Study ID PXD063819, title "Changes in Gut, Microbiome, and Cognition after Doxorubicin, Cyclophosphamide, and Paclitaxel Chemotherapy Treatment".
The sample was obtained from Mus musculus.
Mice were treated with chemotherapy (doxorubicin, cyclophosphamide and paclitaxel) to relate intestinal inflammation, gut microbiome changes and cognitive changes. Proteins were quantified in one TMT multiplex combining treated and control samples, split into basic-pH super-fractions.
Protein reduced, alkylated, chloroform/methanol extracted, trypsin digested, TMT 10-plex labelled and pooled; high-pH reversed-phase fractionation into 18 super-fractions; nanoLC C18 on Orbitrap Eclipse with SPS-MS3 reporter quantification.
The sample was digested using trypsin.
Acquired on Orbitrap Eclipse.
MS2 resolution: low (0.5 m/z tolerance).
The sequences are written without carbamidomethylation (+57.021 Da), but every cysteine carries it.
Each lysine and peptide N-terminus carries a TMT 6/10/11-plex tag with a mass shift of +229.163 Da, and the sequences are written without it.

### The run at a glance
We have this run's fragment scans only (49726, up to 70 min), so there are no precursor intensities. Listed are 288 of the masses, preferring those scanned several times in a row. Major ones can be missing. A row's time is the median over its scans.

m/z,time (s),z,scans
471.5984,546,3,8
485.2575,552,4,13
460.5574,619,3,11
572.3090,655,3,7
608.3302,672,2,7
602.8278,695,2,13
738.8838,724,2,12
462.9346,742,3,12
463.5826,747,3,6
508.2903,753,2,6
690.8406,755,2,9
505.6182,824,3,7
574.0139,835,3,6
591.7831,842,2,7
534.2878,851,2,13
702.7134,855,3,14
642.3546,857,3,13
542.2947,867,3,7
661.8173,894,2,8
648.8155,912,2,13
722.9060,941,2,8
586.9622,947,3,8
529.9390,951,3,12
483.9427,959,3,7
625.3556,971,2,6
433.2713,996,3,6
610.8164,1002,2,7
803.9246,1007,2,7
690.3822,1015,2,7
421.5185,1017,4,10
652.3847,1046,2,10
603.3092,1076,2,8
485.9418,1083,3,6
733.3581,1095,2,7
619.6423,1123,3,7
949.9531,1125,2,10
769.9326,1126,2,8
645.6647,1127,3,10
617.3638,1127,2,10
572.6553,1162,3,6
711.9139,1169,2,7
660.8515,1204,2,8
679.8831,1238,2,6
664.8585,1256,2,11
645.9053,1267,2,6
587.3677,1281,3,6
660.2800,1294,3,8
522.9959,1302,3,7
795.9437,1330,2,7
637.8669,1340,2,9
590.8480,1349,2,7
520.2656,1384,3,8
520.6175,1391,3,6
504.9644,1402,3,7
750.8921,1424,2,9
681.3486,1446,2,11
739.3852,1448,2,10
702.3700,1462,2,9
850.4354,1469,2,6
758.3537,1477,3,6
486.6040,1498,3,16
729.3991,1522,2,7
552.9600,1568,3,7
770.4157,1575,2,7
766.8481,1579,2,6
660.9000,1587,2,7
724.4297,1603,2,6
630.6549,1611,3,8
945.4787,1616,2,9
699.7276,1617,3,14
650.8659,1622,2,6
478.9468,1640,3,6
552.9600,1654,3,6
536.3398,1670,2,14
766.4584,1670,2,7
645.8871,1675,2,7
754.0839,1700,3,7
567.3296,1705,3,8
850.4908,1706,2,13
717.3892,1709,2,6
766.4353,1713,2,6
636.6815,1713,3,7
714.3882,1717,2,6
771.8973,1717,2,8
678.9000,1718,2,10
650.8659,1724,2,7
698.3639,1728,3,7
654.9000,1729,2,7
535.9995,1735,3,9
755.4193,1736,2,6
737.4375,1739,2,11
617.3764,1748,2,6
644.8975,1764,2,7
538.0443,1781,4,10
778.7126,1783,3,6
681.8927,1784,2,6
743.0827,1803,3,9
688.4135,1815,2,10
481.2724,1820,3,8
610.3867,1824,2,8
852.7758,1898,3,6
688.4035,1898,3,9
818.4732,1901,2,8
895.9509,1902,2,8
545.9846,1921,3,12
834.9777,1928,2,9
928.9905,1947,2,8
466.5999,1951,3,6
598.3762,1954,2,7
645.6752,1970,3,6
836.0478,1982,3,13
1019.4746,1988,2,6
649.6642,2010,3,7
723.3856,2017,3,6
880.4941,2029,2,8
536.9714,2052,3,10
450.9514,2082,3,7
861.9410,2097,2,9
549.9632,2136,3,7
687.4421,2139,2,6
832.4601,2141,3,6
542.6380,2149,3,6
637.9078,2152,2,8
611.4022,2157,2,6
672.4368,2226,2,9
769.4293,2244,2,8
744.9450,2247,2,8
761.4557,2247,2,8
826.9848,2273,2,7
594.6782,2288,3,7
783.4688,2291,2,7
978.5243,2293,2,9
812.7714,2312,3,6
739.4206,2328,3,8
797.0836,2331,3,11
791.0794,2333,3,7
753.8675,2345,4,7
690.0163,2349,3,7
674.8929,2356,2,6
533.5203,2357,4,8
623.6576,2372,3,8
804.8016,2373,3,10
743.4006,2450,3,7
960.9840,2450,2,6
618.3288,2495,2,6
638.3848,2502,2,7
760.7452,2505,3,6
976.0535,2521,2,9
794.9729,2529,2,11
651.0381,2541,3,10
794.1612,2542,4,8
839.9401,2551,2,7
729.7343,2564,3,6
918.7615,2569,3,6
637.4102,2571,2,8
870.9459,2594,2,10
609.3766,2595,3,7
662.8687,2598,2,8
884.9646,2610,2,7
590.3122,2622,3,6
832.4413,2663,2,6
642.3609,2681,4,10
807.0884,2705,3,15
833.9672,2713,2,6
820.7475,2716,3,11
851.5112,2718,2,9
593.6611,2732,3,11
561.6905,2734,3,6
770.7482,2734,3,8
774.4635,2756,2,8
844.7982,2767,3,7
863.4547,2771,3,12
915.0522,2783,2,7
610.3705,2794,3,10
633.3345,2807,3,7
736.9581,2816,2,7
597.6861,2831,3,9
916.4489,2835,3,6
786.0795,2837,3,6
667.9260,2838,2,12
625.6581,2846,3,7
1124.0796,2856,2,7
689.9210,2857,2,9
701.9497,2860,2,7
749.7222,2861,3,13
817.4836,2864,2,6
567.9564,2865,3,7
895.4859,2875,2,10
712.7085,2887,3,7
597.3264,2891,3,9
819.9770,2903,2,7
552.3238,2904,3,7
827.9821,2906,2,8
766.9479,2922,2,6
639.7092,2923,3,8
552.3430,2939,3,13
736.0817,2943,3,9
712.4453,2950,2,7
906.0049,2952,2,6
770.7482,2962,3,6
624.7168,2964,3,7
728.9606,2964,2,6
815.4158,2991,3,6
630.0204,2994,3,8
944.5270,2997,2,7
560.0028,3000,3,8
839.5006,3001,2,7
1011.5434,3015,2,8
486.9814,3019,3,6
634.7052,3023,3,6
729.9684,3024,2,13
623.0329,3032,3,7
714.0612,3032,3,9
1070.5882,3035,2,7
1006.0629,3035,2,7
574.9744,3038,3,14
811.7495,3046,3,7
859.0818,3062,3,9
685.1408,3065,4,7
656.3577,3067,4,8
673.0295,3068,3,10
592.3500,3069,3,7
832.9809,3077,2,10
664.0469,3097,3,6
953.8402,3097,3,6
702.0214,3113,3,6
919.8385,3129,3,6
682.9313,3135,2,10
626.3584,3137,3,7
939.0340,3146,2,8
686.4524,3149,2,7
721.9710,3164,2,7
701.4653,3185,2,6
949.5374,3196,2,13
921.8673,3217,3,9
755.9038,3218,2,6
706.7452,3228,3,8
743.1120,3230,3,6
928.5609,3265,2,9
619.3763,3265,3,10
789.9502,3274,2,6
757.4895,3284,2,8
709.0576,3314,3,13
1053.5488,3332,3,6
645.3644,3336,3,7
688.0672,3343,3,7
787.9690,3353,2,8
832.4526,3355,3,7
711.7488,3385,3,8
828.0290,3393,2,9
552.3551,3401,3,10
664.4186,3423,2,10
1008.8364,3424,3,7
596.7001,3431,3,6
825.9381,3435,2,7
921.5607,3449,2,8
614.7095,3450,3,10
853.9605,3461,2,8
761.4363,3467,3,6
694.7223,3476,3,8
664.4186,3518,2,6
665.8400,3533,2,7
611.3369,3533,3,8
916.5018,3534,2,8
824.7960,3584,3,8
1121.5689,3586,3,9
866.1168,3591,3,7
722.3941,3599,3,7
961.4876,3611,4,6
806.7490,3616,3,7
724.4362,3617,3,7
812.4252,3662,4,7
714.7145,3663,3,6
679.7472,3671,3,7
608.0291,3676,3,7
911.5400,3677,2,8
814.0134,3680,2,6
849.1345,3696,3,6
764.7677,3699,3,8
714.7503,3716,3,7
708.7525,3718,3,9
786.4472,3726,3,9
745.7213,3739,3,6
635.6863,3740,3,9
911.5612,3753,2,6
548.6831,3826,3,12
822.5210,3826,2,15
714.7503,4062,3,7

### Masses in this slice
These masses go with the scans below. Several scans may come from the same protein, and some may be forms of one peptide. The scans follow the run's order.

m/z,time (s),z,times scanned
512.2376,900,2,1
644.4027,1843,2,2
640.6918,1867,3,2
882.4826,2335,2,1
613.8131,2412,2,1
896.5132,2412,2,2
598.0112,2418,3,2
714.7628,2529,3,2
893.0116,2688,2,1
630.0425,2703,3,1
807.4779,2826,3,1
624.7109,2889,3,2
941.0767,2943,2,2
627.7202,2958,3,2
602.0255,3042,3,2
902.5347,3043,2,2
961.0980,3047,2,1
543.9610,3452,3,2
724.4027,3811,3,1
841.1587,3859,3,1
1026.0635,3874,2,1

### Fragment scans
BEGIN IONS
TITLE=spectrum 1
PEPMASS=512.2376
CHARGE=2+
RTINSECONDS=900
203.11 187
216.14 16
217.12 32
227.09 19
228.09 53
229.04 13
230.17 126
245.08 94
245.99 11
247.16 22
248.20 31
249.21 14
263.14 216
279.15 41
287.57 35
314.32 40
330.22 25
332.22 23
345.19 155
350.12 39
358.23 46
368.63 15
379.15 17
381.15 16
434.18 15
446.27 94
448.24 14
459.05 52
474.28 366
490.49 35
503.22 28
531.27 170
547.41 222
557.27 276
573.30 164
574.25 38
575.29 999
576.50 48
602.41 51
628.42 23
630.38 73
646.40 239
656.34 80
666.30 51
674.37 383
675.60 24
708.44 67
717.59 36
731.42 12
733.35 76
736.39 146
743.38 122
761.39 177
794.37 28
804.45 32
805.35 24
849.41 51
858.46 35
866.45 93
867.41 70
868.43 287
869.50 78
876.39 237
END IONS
Assignments:
ion	m/z
b3	575.29
b4	674.37
b2	474.28
b3-H2O	557.27
a4	646.40
b6	876.39
a3	547.41
y2	263.14
b5	761.39
b1	345.19
b5-H2O	743.38
y2-H2O	245.08
a2	446.27
b4-H2O	656.34
a5	733.35
y3	350.12
b6-H2O	858.46
precursor-H2O++	503.22
Putative IDs:
  DETVSDE - confident, 99%
Protein: Cytochrome P450 3A13 (Cyp3a13, Q64464)

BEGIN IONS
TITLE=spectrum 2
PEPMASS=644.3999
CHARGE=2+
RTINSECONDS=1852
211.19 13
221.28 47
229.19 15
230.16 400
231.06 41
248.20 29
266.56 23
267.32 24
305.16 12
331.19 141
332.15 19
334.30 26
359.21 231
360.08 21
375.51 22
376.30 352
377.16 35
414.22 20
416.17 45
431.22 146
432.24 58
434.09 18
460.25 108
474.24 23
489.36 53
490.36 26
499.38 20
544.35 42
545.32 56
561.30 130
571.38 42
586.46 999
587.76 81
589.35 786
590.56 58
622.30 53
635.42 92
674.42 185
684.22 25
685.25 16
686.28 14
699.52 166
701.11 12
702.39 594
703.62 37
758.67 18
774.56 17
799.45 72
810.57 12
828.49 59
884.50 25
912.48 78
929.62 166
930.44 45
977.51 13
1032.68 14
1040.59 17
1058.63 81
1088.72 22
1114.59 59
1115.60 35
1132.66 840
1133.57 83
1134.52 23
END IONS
Assignments:
ion	m/z
y3	586.46
b3	589.35
b4	702.39
y1	376.30
b1	359.21
a4	674.42
y6	929.62
y4	699.52
a1	331.19
a3	561.30
b2	460.25
precursor-H2O++	635.42
b5	799.45
y5	828.49
y2	489.36
y6 iso1	930.44
b3-H2O	571.38
y1 iso1	377.16
a6	884.50
b1 iso1	360.08
y5-H2O	810.57
Putative IDs:
  ETEIPLK - confident, 99%
Protein: Cytochrome P450 3A13 (Cyp3a13, Q64464)

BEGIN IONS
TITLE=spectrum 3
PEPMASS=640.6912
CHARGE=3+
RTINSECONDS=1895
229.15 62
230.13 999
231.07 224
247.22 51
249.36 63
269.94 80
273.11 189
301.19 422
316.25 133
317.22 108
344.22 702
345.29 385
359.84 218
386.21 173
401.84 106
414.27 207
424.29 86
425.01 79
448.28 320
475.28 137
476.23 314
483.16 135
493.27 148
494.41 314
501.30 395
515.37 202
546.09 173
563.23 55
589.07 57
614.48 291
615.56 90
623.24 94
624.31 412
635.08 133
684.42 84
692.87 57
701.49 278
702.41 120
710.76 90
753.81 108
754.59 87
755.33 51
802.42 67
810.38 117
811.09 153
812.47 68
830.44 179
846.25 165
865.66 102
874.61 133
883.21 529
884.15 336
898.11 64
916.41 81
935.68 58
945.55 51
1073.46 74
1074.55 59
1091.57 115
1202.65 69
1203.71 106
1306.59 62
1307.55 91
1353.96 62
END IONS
Assignments:
ion	m/z
b1	301.19
b3	501.30
b4	614.48
b5 or y9-H2O++	701.49
y3++	359.84
b2	414.27
y2-NH3	515.37
a1	273.11
b6	830.44
y6++	546.09
a2	386.21
y11++	810.38
y10++	753.81
y9++	710.76
b4 iso1	615.56
y4++	424.29
b8	1073.46
b9	1202.65
b6-H2O	812.47
y8	1306.59
b8 iso1	1074.55
Putative IDs:
  AISISENEEWKR - confident, 99%
Protein: Cytochrome P450 3A13 (Cyp3a13, Q64464)

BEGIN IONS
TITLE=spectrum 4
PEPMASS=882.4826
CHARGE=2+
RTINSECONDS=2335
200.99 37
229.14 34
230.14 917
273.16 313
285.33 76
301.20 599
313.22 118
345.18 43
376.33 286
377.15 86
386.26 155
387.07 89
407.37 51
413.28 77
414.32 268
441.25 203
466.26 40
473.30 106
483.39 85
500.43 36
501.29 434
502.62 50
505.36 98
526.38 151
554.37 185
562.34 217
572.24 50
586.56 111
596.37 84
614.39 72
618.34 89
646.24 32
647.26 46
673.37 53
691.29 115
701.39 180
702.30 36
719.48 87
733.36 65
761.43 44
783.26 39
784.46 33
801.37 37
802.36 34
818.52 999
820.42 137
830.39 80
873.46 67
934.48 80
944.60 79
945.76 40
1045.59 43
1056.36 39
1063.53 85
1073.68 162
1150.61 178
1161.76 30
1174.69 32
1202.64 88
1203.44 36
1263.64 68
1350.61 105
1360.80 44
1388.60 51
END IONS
Relative to scan 3, this peptide measures about 156.10 Da lighter. The peaks in common include that scan's b1, b2, b3, b4, b6, b8 and b9. Moved by the same mass: scan 3's y8 to 1150.61 (y7 here).
Assignments:
ion	m/z
b1	301.20
b3	501.29
a1	273.16
y1	376.33
b2	414.32
y2	562.34
b5	701.39
y7	1150.61
b8	1073.68
a2	386.26
y4	820.42
y3	691.29
a3	473.30
y9	1350.61
b9	1202.64
y1 iso1	377.15
b3-H2O	483.39
y6	1063.53
b4-H2O	596.37
y5	934.48
b6	830.39
b7	944.60
b4	614.39
y8	1263.64
precursor-H2O++	873.46
b10	1388.60
b7 iso1	945.76
b5 iso1	702.30
a9	1174.69
Putative IDs:
  AISISENEEWK - confident, 99%
Protein: Cytochrome P450 3A13 (Cyp3a13, Q64464)

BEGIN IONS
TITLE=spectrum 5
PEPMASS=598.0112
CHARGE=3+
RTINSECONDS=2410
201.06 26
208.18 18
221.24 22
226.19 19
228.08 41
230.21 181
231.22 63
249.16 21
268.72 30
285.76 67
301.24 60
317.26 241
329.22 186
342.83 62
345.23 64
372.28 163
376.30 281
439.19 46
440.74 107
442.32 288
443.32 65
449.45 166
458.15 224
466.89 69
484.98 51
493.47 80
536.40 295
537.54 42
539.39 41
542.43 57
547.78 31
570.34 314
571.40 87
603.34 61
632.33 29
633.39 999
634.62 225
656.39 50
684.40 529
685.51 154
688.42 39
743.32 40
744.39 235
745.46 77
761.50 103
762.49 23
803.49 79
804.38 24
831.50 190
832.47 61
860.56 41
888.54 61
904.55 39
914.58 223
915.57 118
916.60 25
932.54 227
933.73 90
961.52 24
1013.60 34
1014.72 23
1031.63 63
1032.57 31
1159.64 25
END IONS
Assignments:
ion	m/z
y3	633.39
b4	684.40
b3	570.34
y2	536.40
b2	442.32
y1	376.30
y3++	317.26
y4-NH3	744.39
b6	932.54
b6-H2O	914.58
b5	831.50
b1	329.22
b4 iso1	685.51
b6-H2O iso1	915.57
y4	761.50
b6 iso1	933.73
b3 iso1	571.40
y4-NH3 iso1	745.46
b6++	466.89
b2 iso1	443.32
b7	1031.63
b5 iso1	832.47
a1	301.24
a3	542.43
a4	656.39
y2 iso1	537.54
y5	860.56
b7-H2O	1013.60
b7 iso1	1032.57
y2++	268.72
b8	1159.64
y6	961.52
y4 iso1	762.49
b7-H2O iso1	1014.72
Putative IDs:
  VLQNFTVQPCK - confident, 99%
Protein: Cytochrome P450 3A13 (Cyp3a13, Q64464)

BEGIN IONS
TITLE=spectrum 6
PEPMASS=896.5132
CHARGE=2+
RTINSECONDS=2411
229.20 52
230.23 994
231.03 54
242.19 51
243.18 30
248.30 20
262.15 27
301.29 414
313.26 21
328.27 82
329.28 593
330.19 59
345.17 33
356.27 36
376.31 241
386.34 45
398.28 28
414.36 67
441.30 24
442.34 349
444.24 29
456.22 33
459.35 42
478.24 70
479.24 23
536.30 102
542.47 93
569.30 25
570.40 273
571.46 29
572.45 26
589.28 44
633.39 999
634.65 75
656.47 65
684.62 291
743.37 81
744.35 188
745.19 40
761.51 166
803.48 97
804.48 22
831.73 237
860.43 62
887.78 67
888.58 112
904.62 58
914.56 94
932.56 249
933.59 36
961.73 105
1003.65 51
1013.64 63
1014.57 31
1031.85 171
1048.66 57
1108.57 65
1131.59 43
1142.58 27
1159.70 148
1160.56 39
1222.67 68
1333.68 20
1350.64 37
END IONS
Same neutral mass as scan 5, at another charge and at about the same time. Shared peaks include scan 5's b6, b8, y1, y2, y3, y4, y5 and y6.
Assignments:
ion	m/z
y3	633.39
b1	329.28
a1	301.29
b2	442.34
b4	684.62
b3	570.40
b6	932.56
y1	376.31
y4-NH3	744.35
y4	761.51
b8	1159.70
y6	961.73
y2	536.30
a5	803.48
b6-H2O	914.56
a3	542.47
y4-H2O	743.37
y8	1222.67
a2	414.36
y7	1108.57
a4	656.47
b7-H2O	1013.64
y5	860.43
a6	904.62
a7	1003.65
y4-NH3 iso1	745.19
b8 iso1	1160.56
y9	1350.64
b6 iso1	933.59
b3 iso1	571.46
b8-NH3	1142.58
y9-NH3	1333.68
Putative IDs:
  VLQNFTVQPCK - confident, 99%
Protein: Cytochrome P450 3A13 (Cyp3a13, Q64464)

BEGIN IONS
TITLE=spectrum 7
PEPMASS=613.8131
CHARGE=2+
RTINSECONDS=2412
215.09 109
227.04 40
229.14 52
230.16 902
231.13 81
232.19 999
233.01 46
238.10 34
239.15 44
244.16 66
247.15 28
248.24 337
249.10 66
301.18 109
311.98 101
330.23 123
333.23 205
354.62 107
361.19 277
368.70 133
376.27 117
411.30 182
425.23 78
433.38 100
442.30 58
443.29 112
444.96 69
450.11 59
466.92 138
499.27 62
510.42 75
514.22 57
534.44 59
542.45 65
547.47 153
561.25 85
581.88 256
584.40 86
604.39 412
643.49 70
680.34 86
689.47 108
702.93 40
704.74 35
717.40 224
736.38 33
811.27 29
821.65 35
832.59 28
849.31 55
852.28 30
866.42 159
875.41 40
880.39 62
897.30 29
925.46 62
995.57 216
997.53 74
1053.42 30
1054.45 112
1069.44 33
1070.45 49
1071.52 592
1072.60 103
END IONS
Assignments:
ion	m/z
y2	232.19
b3	604.39
b1	361.19
b4	717.40
b6	995.57
a1	333.23
y7	866.42
b2	547.47
y3-NH3	330.23
y2-NH3	215.09
a4	689.47
y6	680.34
b5	880.39
Putative IDs:
  MWGLYDGR - confident, 99%
Protein: Cytochrome P450 3A13 (Cyp3a13, Q64464)

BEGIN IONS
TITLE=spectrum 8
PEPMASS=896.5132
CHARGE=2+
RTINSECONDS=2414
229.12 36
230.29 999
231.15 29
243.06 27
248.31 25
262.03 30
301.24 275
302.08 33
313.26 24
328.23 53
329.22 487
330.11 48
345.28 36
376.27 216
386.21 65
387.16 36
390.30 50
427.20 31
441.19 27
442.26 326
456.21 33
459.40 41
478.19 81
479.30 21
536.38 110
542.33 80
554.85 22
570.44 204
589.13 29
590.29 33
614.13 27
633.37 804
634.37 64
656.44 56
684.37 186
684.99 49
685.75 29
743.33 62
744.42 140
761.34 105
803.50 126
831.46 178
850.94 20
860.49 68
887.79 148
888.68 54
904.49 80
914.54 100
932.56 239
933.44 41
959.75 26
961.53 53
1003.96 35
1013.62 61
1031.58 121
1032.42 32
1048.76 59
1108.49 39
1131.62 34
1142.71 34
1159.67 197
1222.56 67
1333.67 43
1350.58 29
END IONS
Same precursor as scan 6 and at about the same time. Recurring here: that scan's b8, y1, y2, y3, y4, y5, y6 and y8.
Assignments:
ion	m/z
y3	633.37
b1	329.22
b2	442.26
a1	301.24
b6	932.56
y1	376.27
b3	570.44
b8	1159.67
b4	684.37
b5	831.46
precursor-H2O++	887.79
y4-NH3	744.42
a5	803.50
b7	1031.58
y2	536.38
y4	761.34
b6-H2O	914.54
a6	904.49
a3	542.33
y5	860.49
y8	1222.56
y3 iso1	634.37
y4-H2O	743.33
b7-H2O	1013.62
a4	656.44
y6	961.53
y9-NH3	1333.67
b6 iso1	933.44
b8-NH3	1142.71
a8	1131.62
b7 iso1	1032.42
y7++	554.85
Putative IDs:
  VLQNFTVQPCK - confident, 99%
Protein: Cytochrome P450 3A13 (Cyp3a13, Q64464)

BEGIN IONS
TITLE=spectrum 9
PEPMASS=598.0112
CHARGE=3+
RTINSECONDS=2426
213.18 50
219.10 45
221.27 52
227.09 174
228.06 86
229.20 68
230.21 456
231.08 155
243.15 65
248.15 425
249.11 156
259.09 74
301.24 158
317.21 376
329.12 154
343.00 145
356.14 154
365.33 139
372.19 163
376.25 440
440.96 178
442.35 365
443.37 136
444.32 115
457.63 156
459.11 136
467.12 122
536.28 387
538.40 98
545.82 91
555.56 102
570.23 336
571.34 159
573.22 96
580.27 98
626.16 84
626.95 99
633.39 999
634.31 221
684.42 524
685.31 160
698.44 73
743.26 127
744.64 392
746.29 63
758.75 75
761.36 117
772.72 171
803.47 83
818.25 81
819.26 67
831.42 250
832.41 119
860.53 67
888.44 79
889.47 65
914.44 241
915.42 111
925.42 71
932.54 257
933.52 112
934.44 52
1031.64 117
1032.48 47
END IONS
The same precursor as scan 5 and at about the same time. The peaks in common include scan 5's b6, b7, y1, y2, y3, y3++, y4 and y5.
Assignments:
ion	m/z
y3	633.39
b4	684.42
y1	376.25
y2	536.28
y3++	317.21
b2	442.35
b3	570.23
b6	932.54
b5	831.42
y3 iso1	634.31
b4 iso1	685.31
b3 iso1	571.34
a1	301.24
b1	329.12
b2 iso1	443.37
b5 iso1	832.41
y4	761.36
b7	1031.64
b6 iso1	933.52
b8++	580.27
y7-H2O++	545.82
y5	860.53
b7 iso1	1032.48
Putative IDs:
  VLQNFTVQPCK - confident, 99%
Protein: Cytochrome P450 3A13 (Cyp3a13, Q64464)

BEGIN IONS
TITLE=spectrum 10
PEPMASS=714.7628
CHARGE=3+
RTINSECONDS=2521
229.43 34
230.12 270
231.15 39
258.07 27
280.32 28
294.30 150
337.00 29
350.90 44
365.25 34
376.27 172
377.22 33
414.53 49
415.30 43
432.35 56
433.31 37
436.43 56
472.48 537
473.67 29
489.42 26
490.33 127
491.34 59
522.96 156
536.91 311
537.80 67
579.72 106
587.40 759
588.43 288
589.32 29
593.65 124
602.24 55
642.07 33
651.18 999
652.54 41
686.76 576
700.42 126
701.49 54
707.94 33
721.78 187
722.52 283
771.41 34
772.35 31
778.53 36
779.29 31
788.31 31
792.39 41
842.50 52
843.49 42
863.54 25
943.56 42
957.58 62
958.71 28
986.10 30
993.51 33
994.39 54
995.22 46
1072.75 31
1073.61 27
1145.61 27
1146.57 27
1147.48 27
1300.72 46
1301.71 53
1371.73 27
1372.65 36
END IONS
Assignments:
ion	m/z
b7++	651.18
y3 or b1	587.40
b8++	686.76
b4++	472.48
b5++	536.91
y11++ or b9++	721.78
y1	376.27
b1++ or y3++	294.30
y2	490.33
y4	700.42
b6++	593.65
y7	957.58
y4 iso1	701.49
y6	842.50
b7	1300.72
b4	943.56
y5	771.41
y1 iso1	377.22
b5	1072.75
y7 iso1	958.71
b8	1371.73
Putative IDs:
  KLQDEIDAALPNK - confident, 99%
Protein: Cytochrome P450 3A13 (Cyp3a13, Q64464)

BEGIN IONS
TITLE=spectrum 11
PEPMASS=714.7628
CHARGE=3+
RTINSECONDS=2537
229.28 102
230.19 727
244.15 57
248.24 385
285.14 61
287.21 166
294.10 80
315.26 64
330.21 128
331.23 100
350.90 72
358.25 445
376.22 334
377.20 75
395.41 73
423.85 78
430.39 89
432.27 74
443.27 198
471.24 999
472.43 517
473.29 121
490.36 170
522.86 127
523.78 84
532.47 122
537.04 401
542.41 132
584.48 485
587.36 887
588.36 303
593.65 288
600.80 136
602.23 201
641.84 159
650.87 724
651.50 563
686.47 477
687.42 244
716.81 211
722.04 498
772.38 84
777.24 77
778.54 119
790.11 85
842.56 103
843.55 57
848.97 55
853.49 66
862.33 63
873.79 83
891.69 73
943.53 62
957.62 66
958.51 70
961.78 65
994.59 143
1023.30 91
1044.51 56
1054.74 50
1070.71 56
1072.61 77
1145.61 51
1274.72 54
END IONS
The same precursor as scan 10 and at about the same time. The peaks in common include scan 10's b5++, b6++, b7++, b8++, y1, y2, y6 and y7.
Assignments:
ion	m/z
y3 or b1	587.36
b7++	650.87
y11++ or b9++	722.04
b6-H2O++	584.48
b8++	686.47
y1-H2O	358.25
b5++	537.04
y1	376.22
b6++	593.65
y2	490.36
b7-H2O++	641.84
y9++	600.80
y12++ or b10++	778.54
y6	842.56
b5	1072.61
y1 iso1	377.20
y7	957.62
b4	943.53
y6 iso1	843.55
y8	1070.71
b5-H2O	1054.74
Putative IDs:
  KLQDEIDAALPNK - probable, 95%
  KQLDEIDAALPNK - unlikely, 5%
The order of two neighbouring residues is in doubt.
Protein: Cytochrome P450 3A13 (Cyp3a13, Q64464)

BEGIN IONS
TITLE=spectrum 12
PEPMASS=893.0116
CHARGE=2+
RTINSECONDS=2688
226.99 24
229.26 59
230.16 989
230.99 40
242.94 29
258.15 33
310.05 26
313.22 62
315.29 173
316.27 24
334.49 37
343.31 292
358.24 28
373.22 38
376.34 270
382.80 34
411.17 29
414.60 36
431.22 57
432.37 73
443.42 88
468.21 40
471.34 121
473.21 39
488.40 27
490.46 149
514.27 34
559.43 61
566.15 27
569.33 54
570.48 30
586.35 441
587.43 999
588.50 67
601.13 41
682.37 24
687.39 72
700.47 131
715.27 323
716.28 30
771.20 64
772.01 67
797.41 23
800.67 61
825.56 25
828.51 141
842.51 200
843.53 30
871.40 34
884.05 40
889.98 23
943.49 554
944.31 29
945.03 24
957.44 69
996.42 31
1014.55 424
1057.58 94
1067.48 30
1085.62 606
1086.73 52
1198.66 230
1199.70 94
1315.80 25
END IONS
Relative to scan 10, the neutral mass is about 357.26 Da lighter. Shared peaks include scan 10's y1, y2, y4 and y6. Shifted by that mass: that scan's b4 to 586.35 (b3 here), b5 to 715.27 (b4 here), b7 to 943.49 (b6 here), b8 to 1014.55 (b7 here).
Assignments:
ion	m/z
y3	587.43
b8	1085.62
b6	943.49
b3	586.35
b7	1014.55
b4	715.27
b1	343.31
y1	376.34
b9	1198.66
y6	842.51
a1	315.29
y2	490.46
b5	828.51
y4	700.47
b2	471.34
y9	1199.70
a8	1057.58
a2	443.42
a4	687.39
y3 iso1	588.50
b8 iso1	1086.73
precursor-H2O++	884.05
y2-NH3	473.21
y6 iso1	843.53
b8-H2O	1067.48
b4 iso1	716.28
b6 iso1	944.31
y1-H2O	358.24
y6-NH3	825.56
y4-H2O	682.37
Putative IDs:
  LQDEIDAALPNK - confident, 99%
Protein: Cytochrome P450 3A13 (Cyp3a13, Q64464)

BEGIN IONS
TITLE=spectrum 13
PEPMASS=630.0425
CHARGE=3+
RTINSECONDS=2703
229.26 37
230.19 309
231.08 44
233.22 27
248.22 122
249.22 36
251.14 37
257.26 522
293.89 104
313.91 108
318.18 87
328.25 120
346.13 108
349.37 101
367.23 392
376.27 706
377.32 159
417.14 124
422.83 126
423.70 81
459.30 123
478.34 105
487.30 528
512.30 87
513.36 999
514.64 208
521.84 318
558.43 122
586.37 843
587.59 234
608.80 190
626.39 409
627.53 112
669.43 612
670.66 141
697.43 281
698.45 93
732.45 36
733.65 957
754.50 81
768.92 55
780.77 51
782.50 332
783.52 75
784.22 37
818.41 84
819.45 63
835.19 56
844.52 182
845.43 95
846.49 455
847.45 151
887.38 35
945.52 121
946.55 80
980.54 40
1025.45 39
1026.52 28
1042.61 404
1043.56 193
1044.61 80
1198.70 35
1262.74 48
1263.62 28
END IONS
Assignments:
ion	m/z
y2	513.36
b4	586.37
y1	376.27
b3	487.30
y2++	257.26
b6	846.49
y3	626.39
y7	1042.61
b5++	367.23
y7++	521.84
y4	697.43
y7 iso1	1043.56
y5	844.52
y1 iso1	377.32
b6 iso1	847.45
y5++	422.83
a3	459.30
a4	558.43
y6	945.52
y3 iso1	627.53
y3++	313.91
b4++	293.89
y4++	349.37
y5 iso1	845.43
y4 iso1	698.45
y6 iso1	946.55
b10	1262.74
b10 iso1	1263.62
Putative IDs:
  GTVVM[+15.9949]IPTFALHK - confident, 99%
Protein: Cytochrome P450 3A13 (Cyp3a13, Q64464)

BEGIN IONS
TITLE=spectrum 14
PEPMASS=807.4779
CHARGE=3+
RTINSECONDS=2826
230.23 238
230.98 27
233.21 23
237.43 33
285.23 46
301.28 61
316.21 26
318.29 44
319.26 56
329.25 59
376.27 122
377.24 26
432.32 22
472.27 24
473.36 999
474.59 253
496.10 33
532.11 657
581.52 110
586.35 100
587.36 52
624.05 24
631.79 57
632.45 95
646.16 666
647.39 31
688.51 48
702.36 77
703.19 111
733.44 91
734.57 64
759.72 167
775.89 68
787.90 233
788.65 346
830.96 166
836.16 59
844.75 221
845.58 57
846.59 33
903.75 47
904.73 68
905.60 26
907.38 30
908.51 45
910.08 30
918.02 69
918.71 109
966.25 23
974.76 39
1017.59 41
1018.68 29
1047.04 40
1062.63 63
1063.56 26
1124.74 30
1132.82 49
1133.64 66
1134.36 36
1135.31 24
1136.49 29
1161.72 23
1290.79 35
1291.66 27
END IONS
Assignments:
ion	m/z
y2	473.36
b7++	646.16
b5++	532.11
y12++ or b10++	787.90
b11++	844.75
b9++	759.72
y1	376.27
b6++	581.52
y3	586.35
y4	733.44
b8++	702.36
b12++	918.02
a6	1133.64
b5	1062.63
a1	301.28
b1	329.25
y3 iso1	587.36
y7	1017.59
b13++	974.76
b7	1290.79
y7 iso1	1018.68
b7 iso1	1291.66
b5 iso1	1063.56
y1 iso1	377.24
b6	1161.72
Putative IDs:
  VCKTDVEINGLFIPK - confident, 98%
Protein: Cytochrome P450 3A13 (Cyp3a13, Q64464)

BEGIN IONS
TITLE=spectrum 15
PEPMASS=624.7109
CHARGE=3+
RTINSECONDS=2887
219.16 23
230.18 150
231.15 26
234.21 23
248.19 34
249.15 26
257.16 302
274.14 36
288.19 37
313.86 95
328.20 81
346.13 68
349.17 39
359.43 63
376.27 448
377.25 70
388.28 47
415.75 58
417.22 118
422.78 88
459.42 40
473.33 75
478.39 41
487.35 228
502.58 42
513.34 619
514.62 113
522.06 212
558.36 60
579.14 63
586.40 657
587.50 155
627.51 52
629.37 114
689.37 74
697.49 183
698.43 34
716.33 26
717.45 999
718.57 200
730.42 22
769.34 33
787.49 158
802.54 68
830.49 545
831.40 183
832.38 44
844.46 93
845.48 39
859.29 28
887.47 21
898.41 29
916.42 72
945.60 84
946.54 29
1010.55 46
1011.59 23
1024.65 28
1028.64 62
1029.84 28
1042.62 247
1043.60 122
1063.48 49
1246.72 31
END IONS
Against scan 13, the neutral mass is about 15.99 Da lighter. The peaks in common include scan 13's y2++, y3++, y4, y5, y5++, y6, y7 and y7++. Shifted by that mass: that scan's b6 to 830.49, b10 to 1246.72.
Assignments:
ion	m/z
b5	717.45
b4	586.40
y2	513.34
b6	830.49
y1	376.27
y2++	257.16
y7	1042.62
b3	487.35
y7++	522.06
b5 iso1	718.57
y4	697.49
b6 iso1	831.40
b4 iso1	587.50
y7 iso1	1043.60
b8++	514.62
y3++	313.86
y5	844.46
y5++	422.78
y6	945.60
y6++	473.33
y1 iso1	377.25
b8	1028.64
a4	558.36
b6++	415.75
b2	388.28
a3	459.42
y5 iso1	845.48
y4 iso1	698.43
b10	1246.72
y6 iso1	946.54
y7-H2O	1024.65
Putative IDs:
  GTVVMIPTFALHK - confident, 99%
Protein: Cytochrome P450 3A13 (Cyp3a13, Q64464)

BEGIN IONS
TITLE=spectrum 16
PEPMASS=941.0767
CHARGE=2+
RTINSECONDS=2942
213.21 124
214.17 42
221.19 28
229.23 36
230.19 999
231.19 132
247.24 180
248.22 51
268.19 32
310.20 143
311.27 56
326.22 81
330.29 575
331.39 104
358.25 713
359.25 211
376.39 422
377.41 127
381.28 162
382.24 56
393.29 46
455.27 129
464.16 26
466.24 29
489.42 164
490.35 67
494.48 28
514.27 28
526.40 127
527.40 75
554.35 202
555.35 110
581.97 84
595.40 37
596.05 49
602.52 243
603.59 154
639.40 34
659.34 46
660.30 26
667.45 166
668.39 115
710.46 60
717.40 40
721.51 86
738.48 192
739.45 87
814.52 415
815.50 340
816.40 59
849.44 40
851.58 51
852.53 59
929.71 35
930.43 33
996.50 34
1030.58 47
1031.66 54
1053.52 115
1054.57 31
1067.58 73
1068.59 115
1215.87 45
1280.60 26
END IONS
Assignments:
ion	m/z
b1	358.25
a1	330.29
y1	376.39
y5	814.52
y3	602.52
b3	554.35
b5	738.48
b4	667.45
y2	489.42
b2	455.27
y1 iso1	377.41
a3	526.40
b5 iso1	739.45
b5-NH3	721.51
b8	1067.58
y2 iso1	490.35
a5	710.46
b6	851.58
y7	1030.58
y4	717.40
y6	929.71
a4	639.40
Putative IDs:
  QPVLAITDPDIIK - confident, 99%
Protein: Cytochrome P450 3A13 (Cyp3a13, Q64464)

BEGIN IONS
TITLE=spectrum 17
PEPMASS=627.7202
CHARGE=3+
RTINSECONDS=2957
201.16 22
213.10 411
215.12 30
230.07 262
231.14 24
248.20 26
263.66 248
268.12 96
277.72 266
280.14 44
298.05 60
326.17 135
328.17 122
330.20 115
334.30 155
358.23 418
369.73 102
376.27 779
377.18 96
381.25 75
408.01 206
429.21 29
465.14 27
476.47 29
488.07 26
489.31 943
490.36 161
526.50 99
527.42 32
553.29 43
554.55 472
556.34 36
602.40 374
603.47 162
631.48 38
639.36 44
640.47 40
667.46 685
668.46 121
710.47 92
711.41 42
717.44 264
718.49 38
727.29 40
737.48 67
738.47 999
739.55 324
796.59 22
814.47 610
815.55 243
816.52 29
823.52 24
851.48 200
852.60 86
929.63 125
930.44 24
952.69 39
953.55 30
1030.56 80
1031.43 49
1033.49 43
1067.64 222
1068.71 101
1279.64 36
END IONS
The same neutral mass as scan 16, at another charge and at about the same time. Recurring here: that scan's b8, y1, y2, y3, y4, y5, y6 and y7.
Assignments:
ion	m/z
b5	738.47
y2	489.31
y1	376.27
b4	667.46
y5	814.47
b1	358.23
y3	602.40
b5 iso1	739.55
b3++	277.72
y4	717.44
y5 iso1	815.55
b8	1067.64
y5++	408.01
b6	851.48
y3 iso1	603.47
y2 iso1	490.36
b4++	334.30
y6	929.63
b4 iso1	668.46
a1	330.20
b5++	369.73
b8 iso1	1068.71
y1 iso1	377.18
a5	710.47
b6 iso1	852.60
y7	1030.56
y7 iso1	1031.43
b7	952.69
y4 iso1	718.49
b10-H2O++	631.48
b10	1279.64
y6 iso1	930.44
y5-H2O	796.59
Putative IDs:
  QPVLAITDPDIIK - confident, 99%
Protein: Cytochrome P450 3A13 (Cyp3a13, Q64464)

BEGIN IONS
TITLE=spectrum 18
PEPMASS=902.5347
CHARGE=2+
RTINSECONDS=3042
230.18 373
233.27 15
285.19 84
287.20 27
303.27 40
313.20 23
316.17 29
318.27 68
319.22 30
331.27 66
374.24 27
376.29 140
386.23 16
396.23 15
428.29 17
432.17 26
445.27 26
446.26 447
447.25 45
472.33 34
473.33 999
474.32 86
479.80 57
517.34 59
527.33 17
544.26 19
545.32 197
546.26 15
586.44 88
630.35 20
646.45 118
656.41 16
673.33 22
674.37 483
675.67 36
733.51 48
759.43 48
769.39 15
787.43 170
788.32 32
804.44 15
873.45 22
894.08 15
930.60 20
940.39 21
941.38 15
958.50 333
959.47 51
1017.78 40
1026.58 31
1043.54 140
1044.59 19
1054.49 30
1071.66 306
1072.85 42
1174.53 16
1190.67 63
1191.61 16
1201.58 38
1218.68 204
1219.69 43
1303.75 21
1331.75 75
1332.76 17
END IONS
Compared with scan 14, the neutral mass is about 616.36 Da lighter. Shared peaks include that scan's y1, y2, y3, y4 and y7. Shifted by that mass: scan 14's b5 to 446.26 (b2 here), b6 to 545.32 (b3 here), b7 to 674.37 (b4 here).
Assignments:
ion	m/z
y2	473.33
b4	674.37
b2	446.26
b7	958.50
b8	1071.66
b9	1218.68
b3	545.32
b5	787.43
y1	376.29
a8	1043.54
a4	646.45
y3	586.44
y2 iso1	474.32
b10	1331.75
b1	331.27
a9	1190.67
a3	517.34
b7 iso1	959.47
a5	759.43
y4	733.51
b2 iso1	447.25
b9 iso1	1219.69
b8 iso1	1072.85
a1	303.27
y7	1017.78
b9-NH3	1201.58
b5 iso1	788.32
b8-NH3	1054.49
a6	873.45
a10	1303.75
b2-H2O	428.29
b10 iso1	1332.76
b3-H2O	527.33
b3 iso1	546.26
Putative IDs:
  TDVEINGLFIPK - confident, 99%
Protein: Cytochrome P450 3A13 (Cyp3a13, Q64464)

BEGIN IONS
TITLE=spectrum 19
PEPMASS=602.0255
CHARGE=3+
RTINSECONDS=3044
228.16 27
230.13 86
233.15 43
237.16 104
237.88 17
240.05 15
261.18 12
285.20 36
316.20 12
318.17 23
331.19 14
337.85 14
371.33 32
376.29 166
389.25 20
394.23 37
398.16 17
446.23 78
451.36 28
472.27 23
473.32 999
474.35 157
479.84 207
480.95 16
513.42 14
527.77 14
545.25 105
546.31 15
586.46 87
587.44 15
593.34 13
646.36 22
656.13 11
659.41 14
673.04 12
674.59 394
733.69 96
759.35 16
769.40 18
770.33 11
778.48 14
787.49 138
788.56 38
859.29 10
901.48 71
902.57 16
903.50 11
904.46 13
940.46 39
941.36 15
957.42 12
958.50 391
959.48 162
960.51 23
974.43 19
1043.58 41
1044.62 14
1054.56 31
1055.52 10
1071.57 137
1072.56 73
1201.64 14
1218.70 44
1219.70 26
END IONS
Same neutral mass as scan 18, in a different charge state and at about the same time. The peaks in common include that scan's b5, b7, b8, b9, y1, y2, y3 and y4.
Assignments:
ion	m/z
y2	473.32
b7	958.50
b7++	479.84
y1	376.29
b7 iso1	959.48
y2 iso1	474.35
b5	787.49
b8	1071.57
b3	545.25
y2++	237.16
y4	733.69
y3	586.46
b2	446.23
b8 iso1	1072.56
b6	901.48
b9	1218.70
b7-H2O	940.46
b5 iso1	788.56
b5++	394.23
b8-NH3	1054.56
b6++	451.36
b9 iso1	1219.70
a4	646.36
b6 iso1	902.57
b3 iso1	546.31
y3 iso1	587.44
b7-H2O iso1	941.36
b8-NH3 iso1	1055.52
Putative IDs:
  TDVEINGLFIPK - confident, 99%
Protein: Cytochrome P450 3A13 (Cyp3a13, Q64464)

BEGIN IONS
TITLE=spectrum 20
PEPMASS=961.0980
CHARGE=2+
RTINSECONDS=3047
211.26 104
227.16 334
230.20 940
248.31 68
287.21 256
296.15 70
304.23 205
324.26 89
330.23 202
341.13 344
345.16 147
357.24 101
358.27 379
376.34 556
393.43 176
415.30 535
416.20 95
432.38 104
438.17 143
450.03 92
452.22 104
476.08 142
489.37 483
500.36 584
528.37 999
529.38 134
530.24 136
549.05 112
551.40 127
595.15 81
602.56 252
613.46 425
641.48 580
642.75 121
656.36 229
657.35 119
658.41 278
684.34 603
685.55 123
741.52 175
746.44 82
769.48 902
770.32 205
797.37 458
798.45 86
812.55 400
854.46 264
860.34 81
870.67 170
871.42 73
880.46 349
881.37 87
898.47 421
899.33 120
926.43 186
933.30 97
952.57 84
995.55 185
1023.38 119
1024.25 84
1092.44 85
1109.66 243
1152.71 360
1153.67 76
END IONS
Assignments:
ion	m/z
b3	528.37
b5	769.48
a3	500.36
b4	641.48
y1	376.34
b2	415.30
y2	489.37
a4	613.46
y5	812.55
b1	358.27
y8	1152.71
y3	602.56
b8	1109.66
b5 iso1	770.32
a1	330.23
b7	995.55
a5	741.52
b3 iso1	529.38
b2 iso1	416.20
y8 iso1	1153.67
Putative IDs:
  QGLLQPENPLLLK - confident, 99%
Protein: Cytochrome P450 3A13 (Cyp3a13, Q64464)

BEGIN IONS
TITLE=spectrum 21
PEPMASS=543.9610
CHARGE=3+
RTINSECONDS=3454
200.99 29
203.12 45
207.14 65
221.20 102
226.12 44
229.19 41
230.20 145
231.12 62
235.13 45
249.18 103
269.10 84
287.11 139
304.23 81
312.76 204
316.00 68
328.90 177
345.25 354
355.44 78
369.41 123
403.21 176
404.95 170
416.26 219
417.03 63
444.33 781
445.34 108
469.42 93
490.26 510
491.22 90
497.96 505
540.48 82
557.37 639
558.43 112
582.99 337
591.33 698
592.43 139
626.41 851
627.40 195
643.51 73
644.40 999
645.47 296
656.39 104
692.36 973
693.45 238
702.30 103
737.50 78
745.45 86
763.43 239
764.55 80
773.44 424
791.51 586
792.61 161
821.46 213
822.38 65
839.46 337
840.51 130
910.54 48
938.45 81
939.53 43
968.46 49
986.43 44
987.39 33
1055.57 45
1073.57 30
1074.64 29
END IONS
Assignments:
ion	m/z
b4	644.40
y6	692.36
b4-H2O	626.41
b2	444.33
y5	591.33
b3	557.37
b5	791.51
y4	490.26
b5-H2O	773.44
b1	345.25
y7	839.46
b4 iso1	645.47
a5	763.43
y6 iso1	693.45
a2	416.26
y7-H2O	821.46
b4-H2O iso1	627.40
y3	403.21
b5 iso1	792.61
y2-NH3	287.11
y5 iso1	592.43
y7 iso1	840.51
b3 iso1	558.43
b2 iso1	445.34
y4 iso1	491.22
y2	304.23
b6	938.45
y11++	643.51
y8-H2O	968.46
y9-H2O	1055.57
y8	986.43
b6 iso1	939.53
y8 iso1	987.39
y9	1073.57
Putative IDs:
  DVISFFTTSVER - confident, 99%
Protein: Cytochrome P450 3A13 (Cyp3a13, Q64464)

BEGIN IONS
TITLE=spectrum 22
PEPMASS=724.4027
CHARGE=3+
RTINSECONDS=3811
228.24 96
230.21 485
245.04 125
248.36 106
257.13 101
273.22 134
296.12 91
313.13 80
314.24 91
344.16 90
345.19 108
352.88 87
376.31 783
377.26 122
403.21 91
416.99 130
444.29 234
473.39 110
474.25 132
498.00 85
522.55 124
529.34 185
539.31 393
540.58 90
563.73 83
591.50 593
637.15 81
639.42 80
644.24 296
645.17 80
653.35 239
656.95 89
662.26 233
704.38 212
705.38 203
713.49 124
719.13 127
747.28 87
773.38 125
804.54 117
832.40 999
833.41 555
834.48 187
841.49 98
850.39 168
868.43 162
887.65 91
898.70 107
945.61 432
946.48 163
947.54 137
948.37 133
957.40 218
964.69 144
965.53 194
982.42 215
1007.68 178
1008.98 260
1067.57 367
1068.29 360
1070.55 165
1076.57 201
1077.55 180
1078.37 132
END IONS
Assignments:
ion	m/z
b5	832.40
y1	376.31
b3	591.50
b5 iso1	833.41
b6	945.61
y2	539.31
y3	653.35
b2	444.29
y6	982.42
b4	704.38
b7	1076.57
y5-H2O	850.39
b6 iso1	946.48
y5	868.43
y1 iso1	377.26
b13++	898.70
Putative IDs:
  VDFLQLMINSQNYK - confident, 99%
Protein: Cytochrome P450 3A13 (Cyp3a13, Q64464)

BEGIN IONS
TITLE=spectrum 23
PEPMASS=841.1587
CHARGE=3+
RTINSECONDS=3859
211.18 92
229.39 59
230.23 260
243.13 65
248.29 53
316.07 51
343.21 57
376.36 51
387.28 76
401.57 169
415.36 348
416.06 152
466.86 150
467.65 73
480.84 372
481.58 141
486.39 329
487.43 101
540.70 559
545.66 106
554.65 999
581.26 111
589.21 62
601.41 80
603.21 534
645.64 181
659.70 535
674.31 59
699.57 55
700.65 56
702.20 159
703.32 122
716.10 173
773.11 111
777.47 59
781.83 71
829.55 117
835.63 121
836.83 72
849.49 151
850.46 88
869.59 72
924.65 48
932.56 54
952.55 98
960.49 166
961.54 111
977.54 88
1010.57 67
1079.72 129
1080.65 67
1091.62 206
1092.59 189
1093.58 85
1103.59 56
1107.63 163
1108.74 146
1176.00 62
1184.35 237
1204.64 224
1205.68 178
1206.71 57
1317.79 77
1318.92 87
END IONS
Assignments:
ion	m/z
b5++	554.65
y11++ or b7++	659.70
y10++ or b6++	603.21
b4++	480.84
b3++	415.36
y4	486.39
y10 or b6	1204.64
y9	1091.62
b8++	716.10
b4	960.49
b5	1107.63
y6	702.20
y7	849.49
a5	1079.72
b3	829.55
b9++	773.11
b4 iso1	961.54
y4 iso1	487.43
b12-NH3++ or b12-H2O++	952.55
y8	977.54
y7 iso1	850.46
y5	601.41
y3	387.28
b1	343.21
b2	700.65
a4	932.56
Putative IDs:
  LKEMFPIINQFTDVLVR - confident, 99%
Protein: Cytochrome P450 3A13 (Cyp3a13, Q64464)

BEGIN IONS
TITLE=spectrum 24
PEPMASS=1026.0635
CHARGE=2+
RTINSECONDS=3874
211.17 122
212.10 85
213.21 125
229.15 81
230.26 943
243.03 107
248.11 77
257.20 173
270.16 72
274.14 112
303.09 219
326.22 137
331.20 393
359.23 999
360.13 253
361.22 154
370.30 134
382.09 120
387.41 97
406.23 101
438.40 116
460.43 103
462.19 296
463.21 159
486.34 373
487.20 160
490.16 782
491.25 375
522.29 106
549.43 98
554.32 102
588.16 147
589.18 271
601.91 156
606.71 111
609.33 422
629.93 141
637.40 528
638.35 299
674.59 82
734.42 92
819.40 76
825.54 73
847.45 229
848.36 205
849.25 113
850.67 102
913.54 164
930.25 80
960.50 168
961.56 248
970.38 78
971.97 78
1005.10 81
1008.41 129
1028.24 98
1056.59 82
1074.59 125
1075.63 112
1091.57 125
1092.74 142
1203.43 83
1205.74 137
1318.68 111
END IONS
Relative to scan 23, this peptide measures about 470.34 Da lighter. Shared peaks include that scan's y3, y4 and y9. Moved by the same mass: that scan's b3 to 359.23 (b1 here), b4 to 490.16 (b2 here), b5 to 637.40 (b3 here).
Assignments:
ion	m/z
b1	359.23
b2	490.16
b3	637.40
a3	609.33
a1	331.20
y4	486.34
a2	462.19
b1 iso1	360.13
b5	847.45
y2-NH3	257.20
b6	960.50
y4 iso1	487.20
y9	1091.57
b7	1074.59
y2	274.14
y3	387.41
b4	734.42
b7-H2O	1056.59
a5	819.40
Putative IDs:
  EMFPIINQFTDVLVR - confident, 99%
Protein: Cytochrome P450 3A13 (Cyp3a13, Q64464)

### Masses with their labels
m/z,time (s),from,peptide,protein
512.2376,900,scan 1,DETVSDE,Cyp3a13
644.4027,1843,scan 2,ETEIPLK,Cyp3a13
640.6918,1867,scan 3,AISISENEEWKR,Cyp3a13
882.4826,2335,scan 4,AISISENEEWK,Cyp3a13
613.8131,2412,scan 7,MWGLYDGR,Cyp3a13
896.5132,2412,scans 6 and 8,VLQNFTVQPCK,Cyp3a13
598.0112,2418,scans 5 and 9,VLQNFTVQPCK,Cyp3a13
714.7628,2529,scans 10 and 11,KLQDEIDAALPNK,Cyp3a13
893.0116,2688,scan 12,LQDEIDAALPNK,Cyp3a13
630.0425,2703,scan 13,GTVVM[+15.9949]IPTFALHK,Cyp3a13
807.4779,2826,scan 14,VCKTDVEINGLFIPK,Cyp3a13
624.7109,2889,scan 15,GTVVMIPTFALHK,Cyp3a13
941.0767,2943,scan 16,QPVLAITDPDIIK,Cyp3a13
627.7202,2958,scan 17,QPVLAITDPDIIK,Cyp3a13
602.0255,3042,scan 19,TDVEINGLFIPK,Cyp3a13
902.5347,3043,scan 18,TDVEINGLFIPK,Cyp3a13
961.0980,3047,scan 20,QGLLQPENPLLLK,Cyp3a13
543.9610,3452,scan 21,DVISFFTTSVER,Cyp3a13
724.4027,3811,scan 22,VDFLQLMINSQNYK,Cyp3a13
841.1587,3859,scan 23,LKEMFPIINQFTDVLVR,Cyp3a13
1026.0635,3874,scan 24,EMFPIINQFTDVLVR,Cyp3a13

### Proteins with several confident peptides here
- Scans 1, 2, 3, 4, 5, 6, 7, 8, 9, 10, 11, 12, 13, 14, 15, 16, 17, 18, 19, 20, 21, 22, 23 and 24: 17 peptides of Cytochrome P450 3A13 (Cyp3a13, Q64464). These scans cover residues 71-91, 117-128, 142-158, 244-255, 269-282, 330-342, 376-403, 459-476, 480-492 and 497-503 of its 503 residues.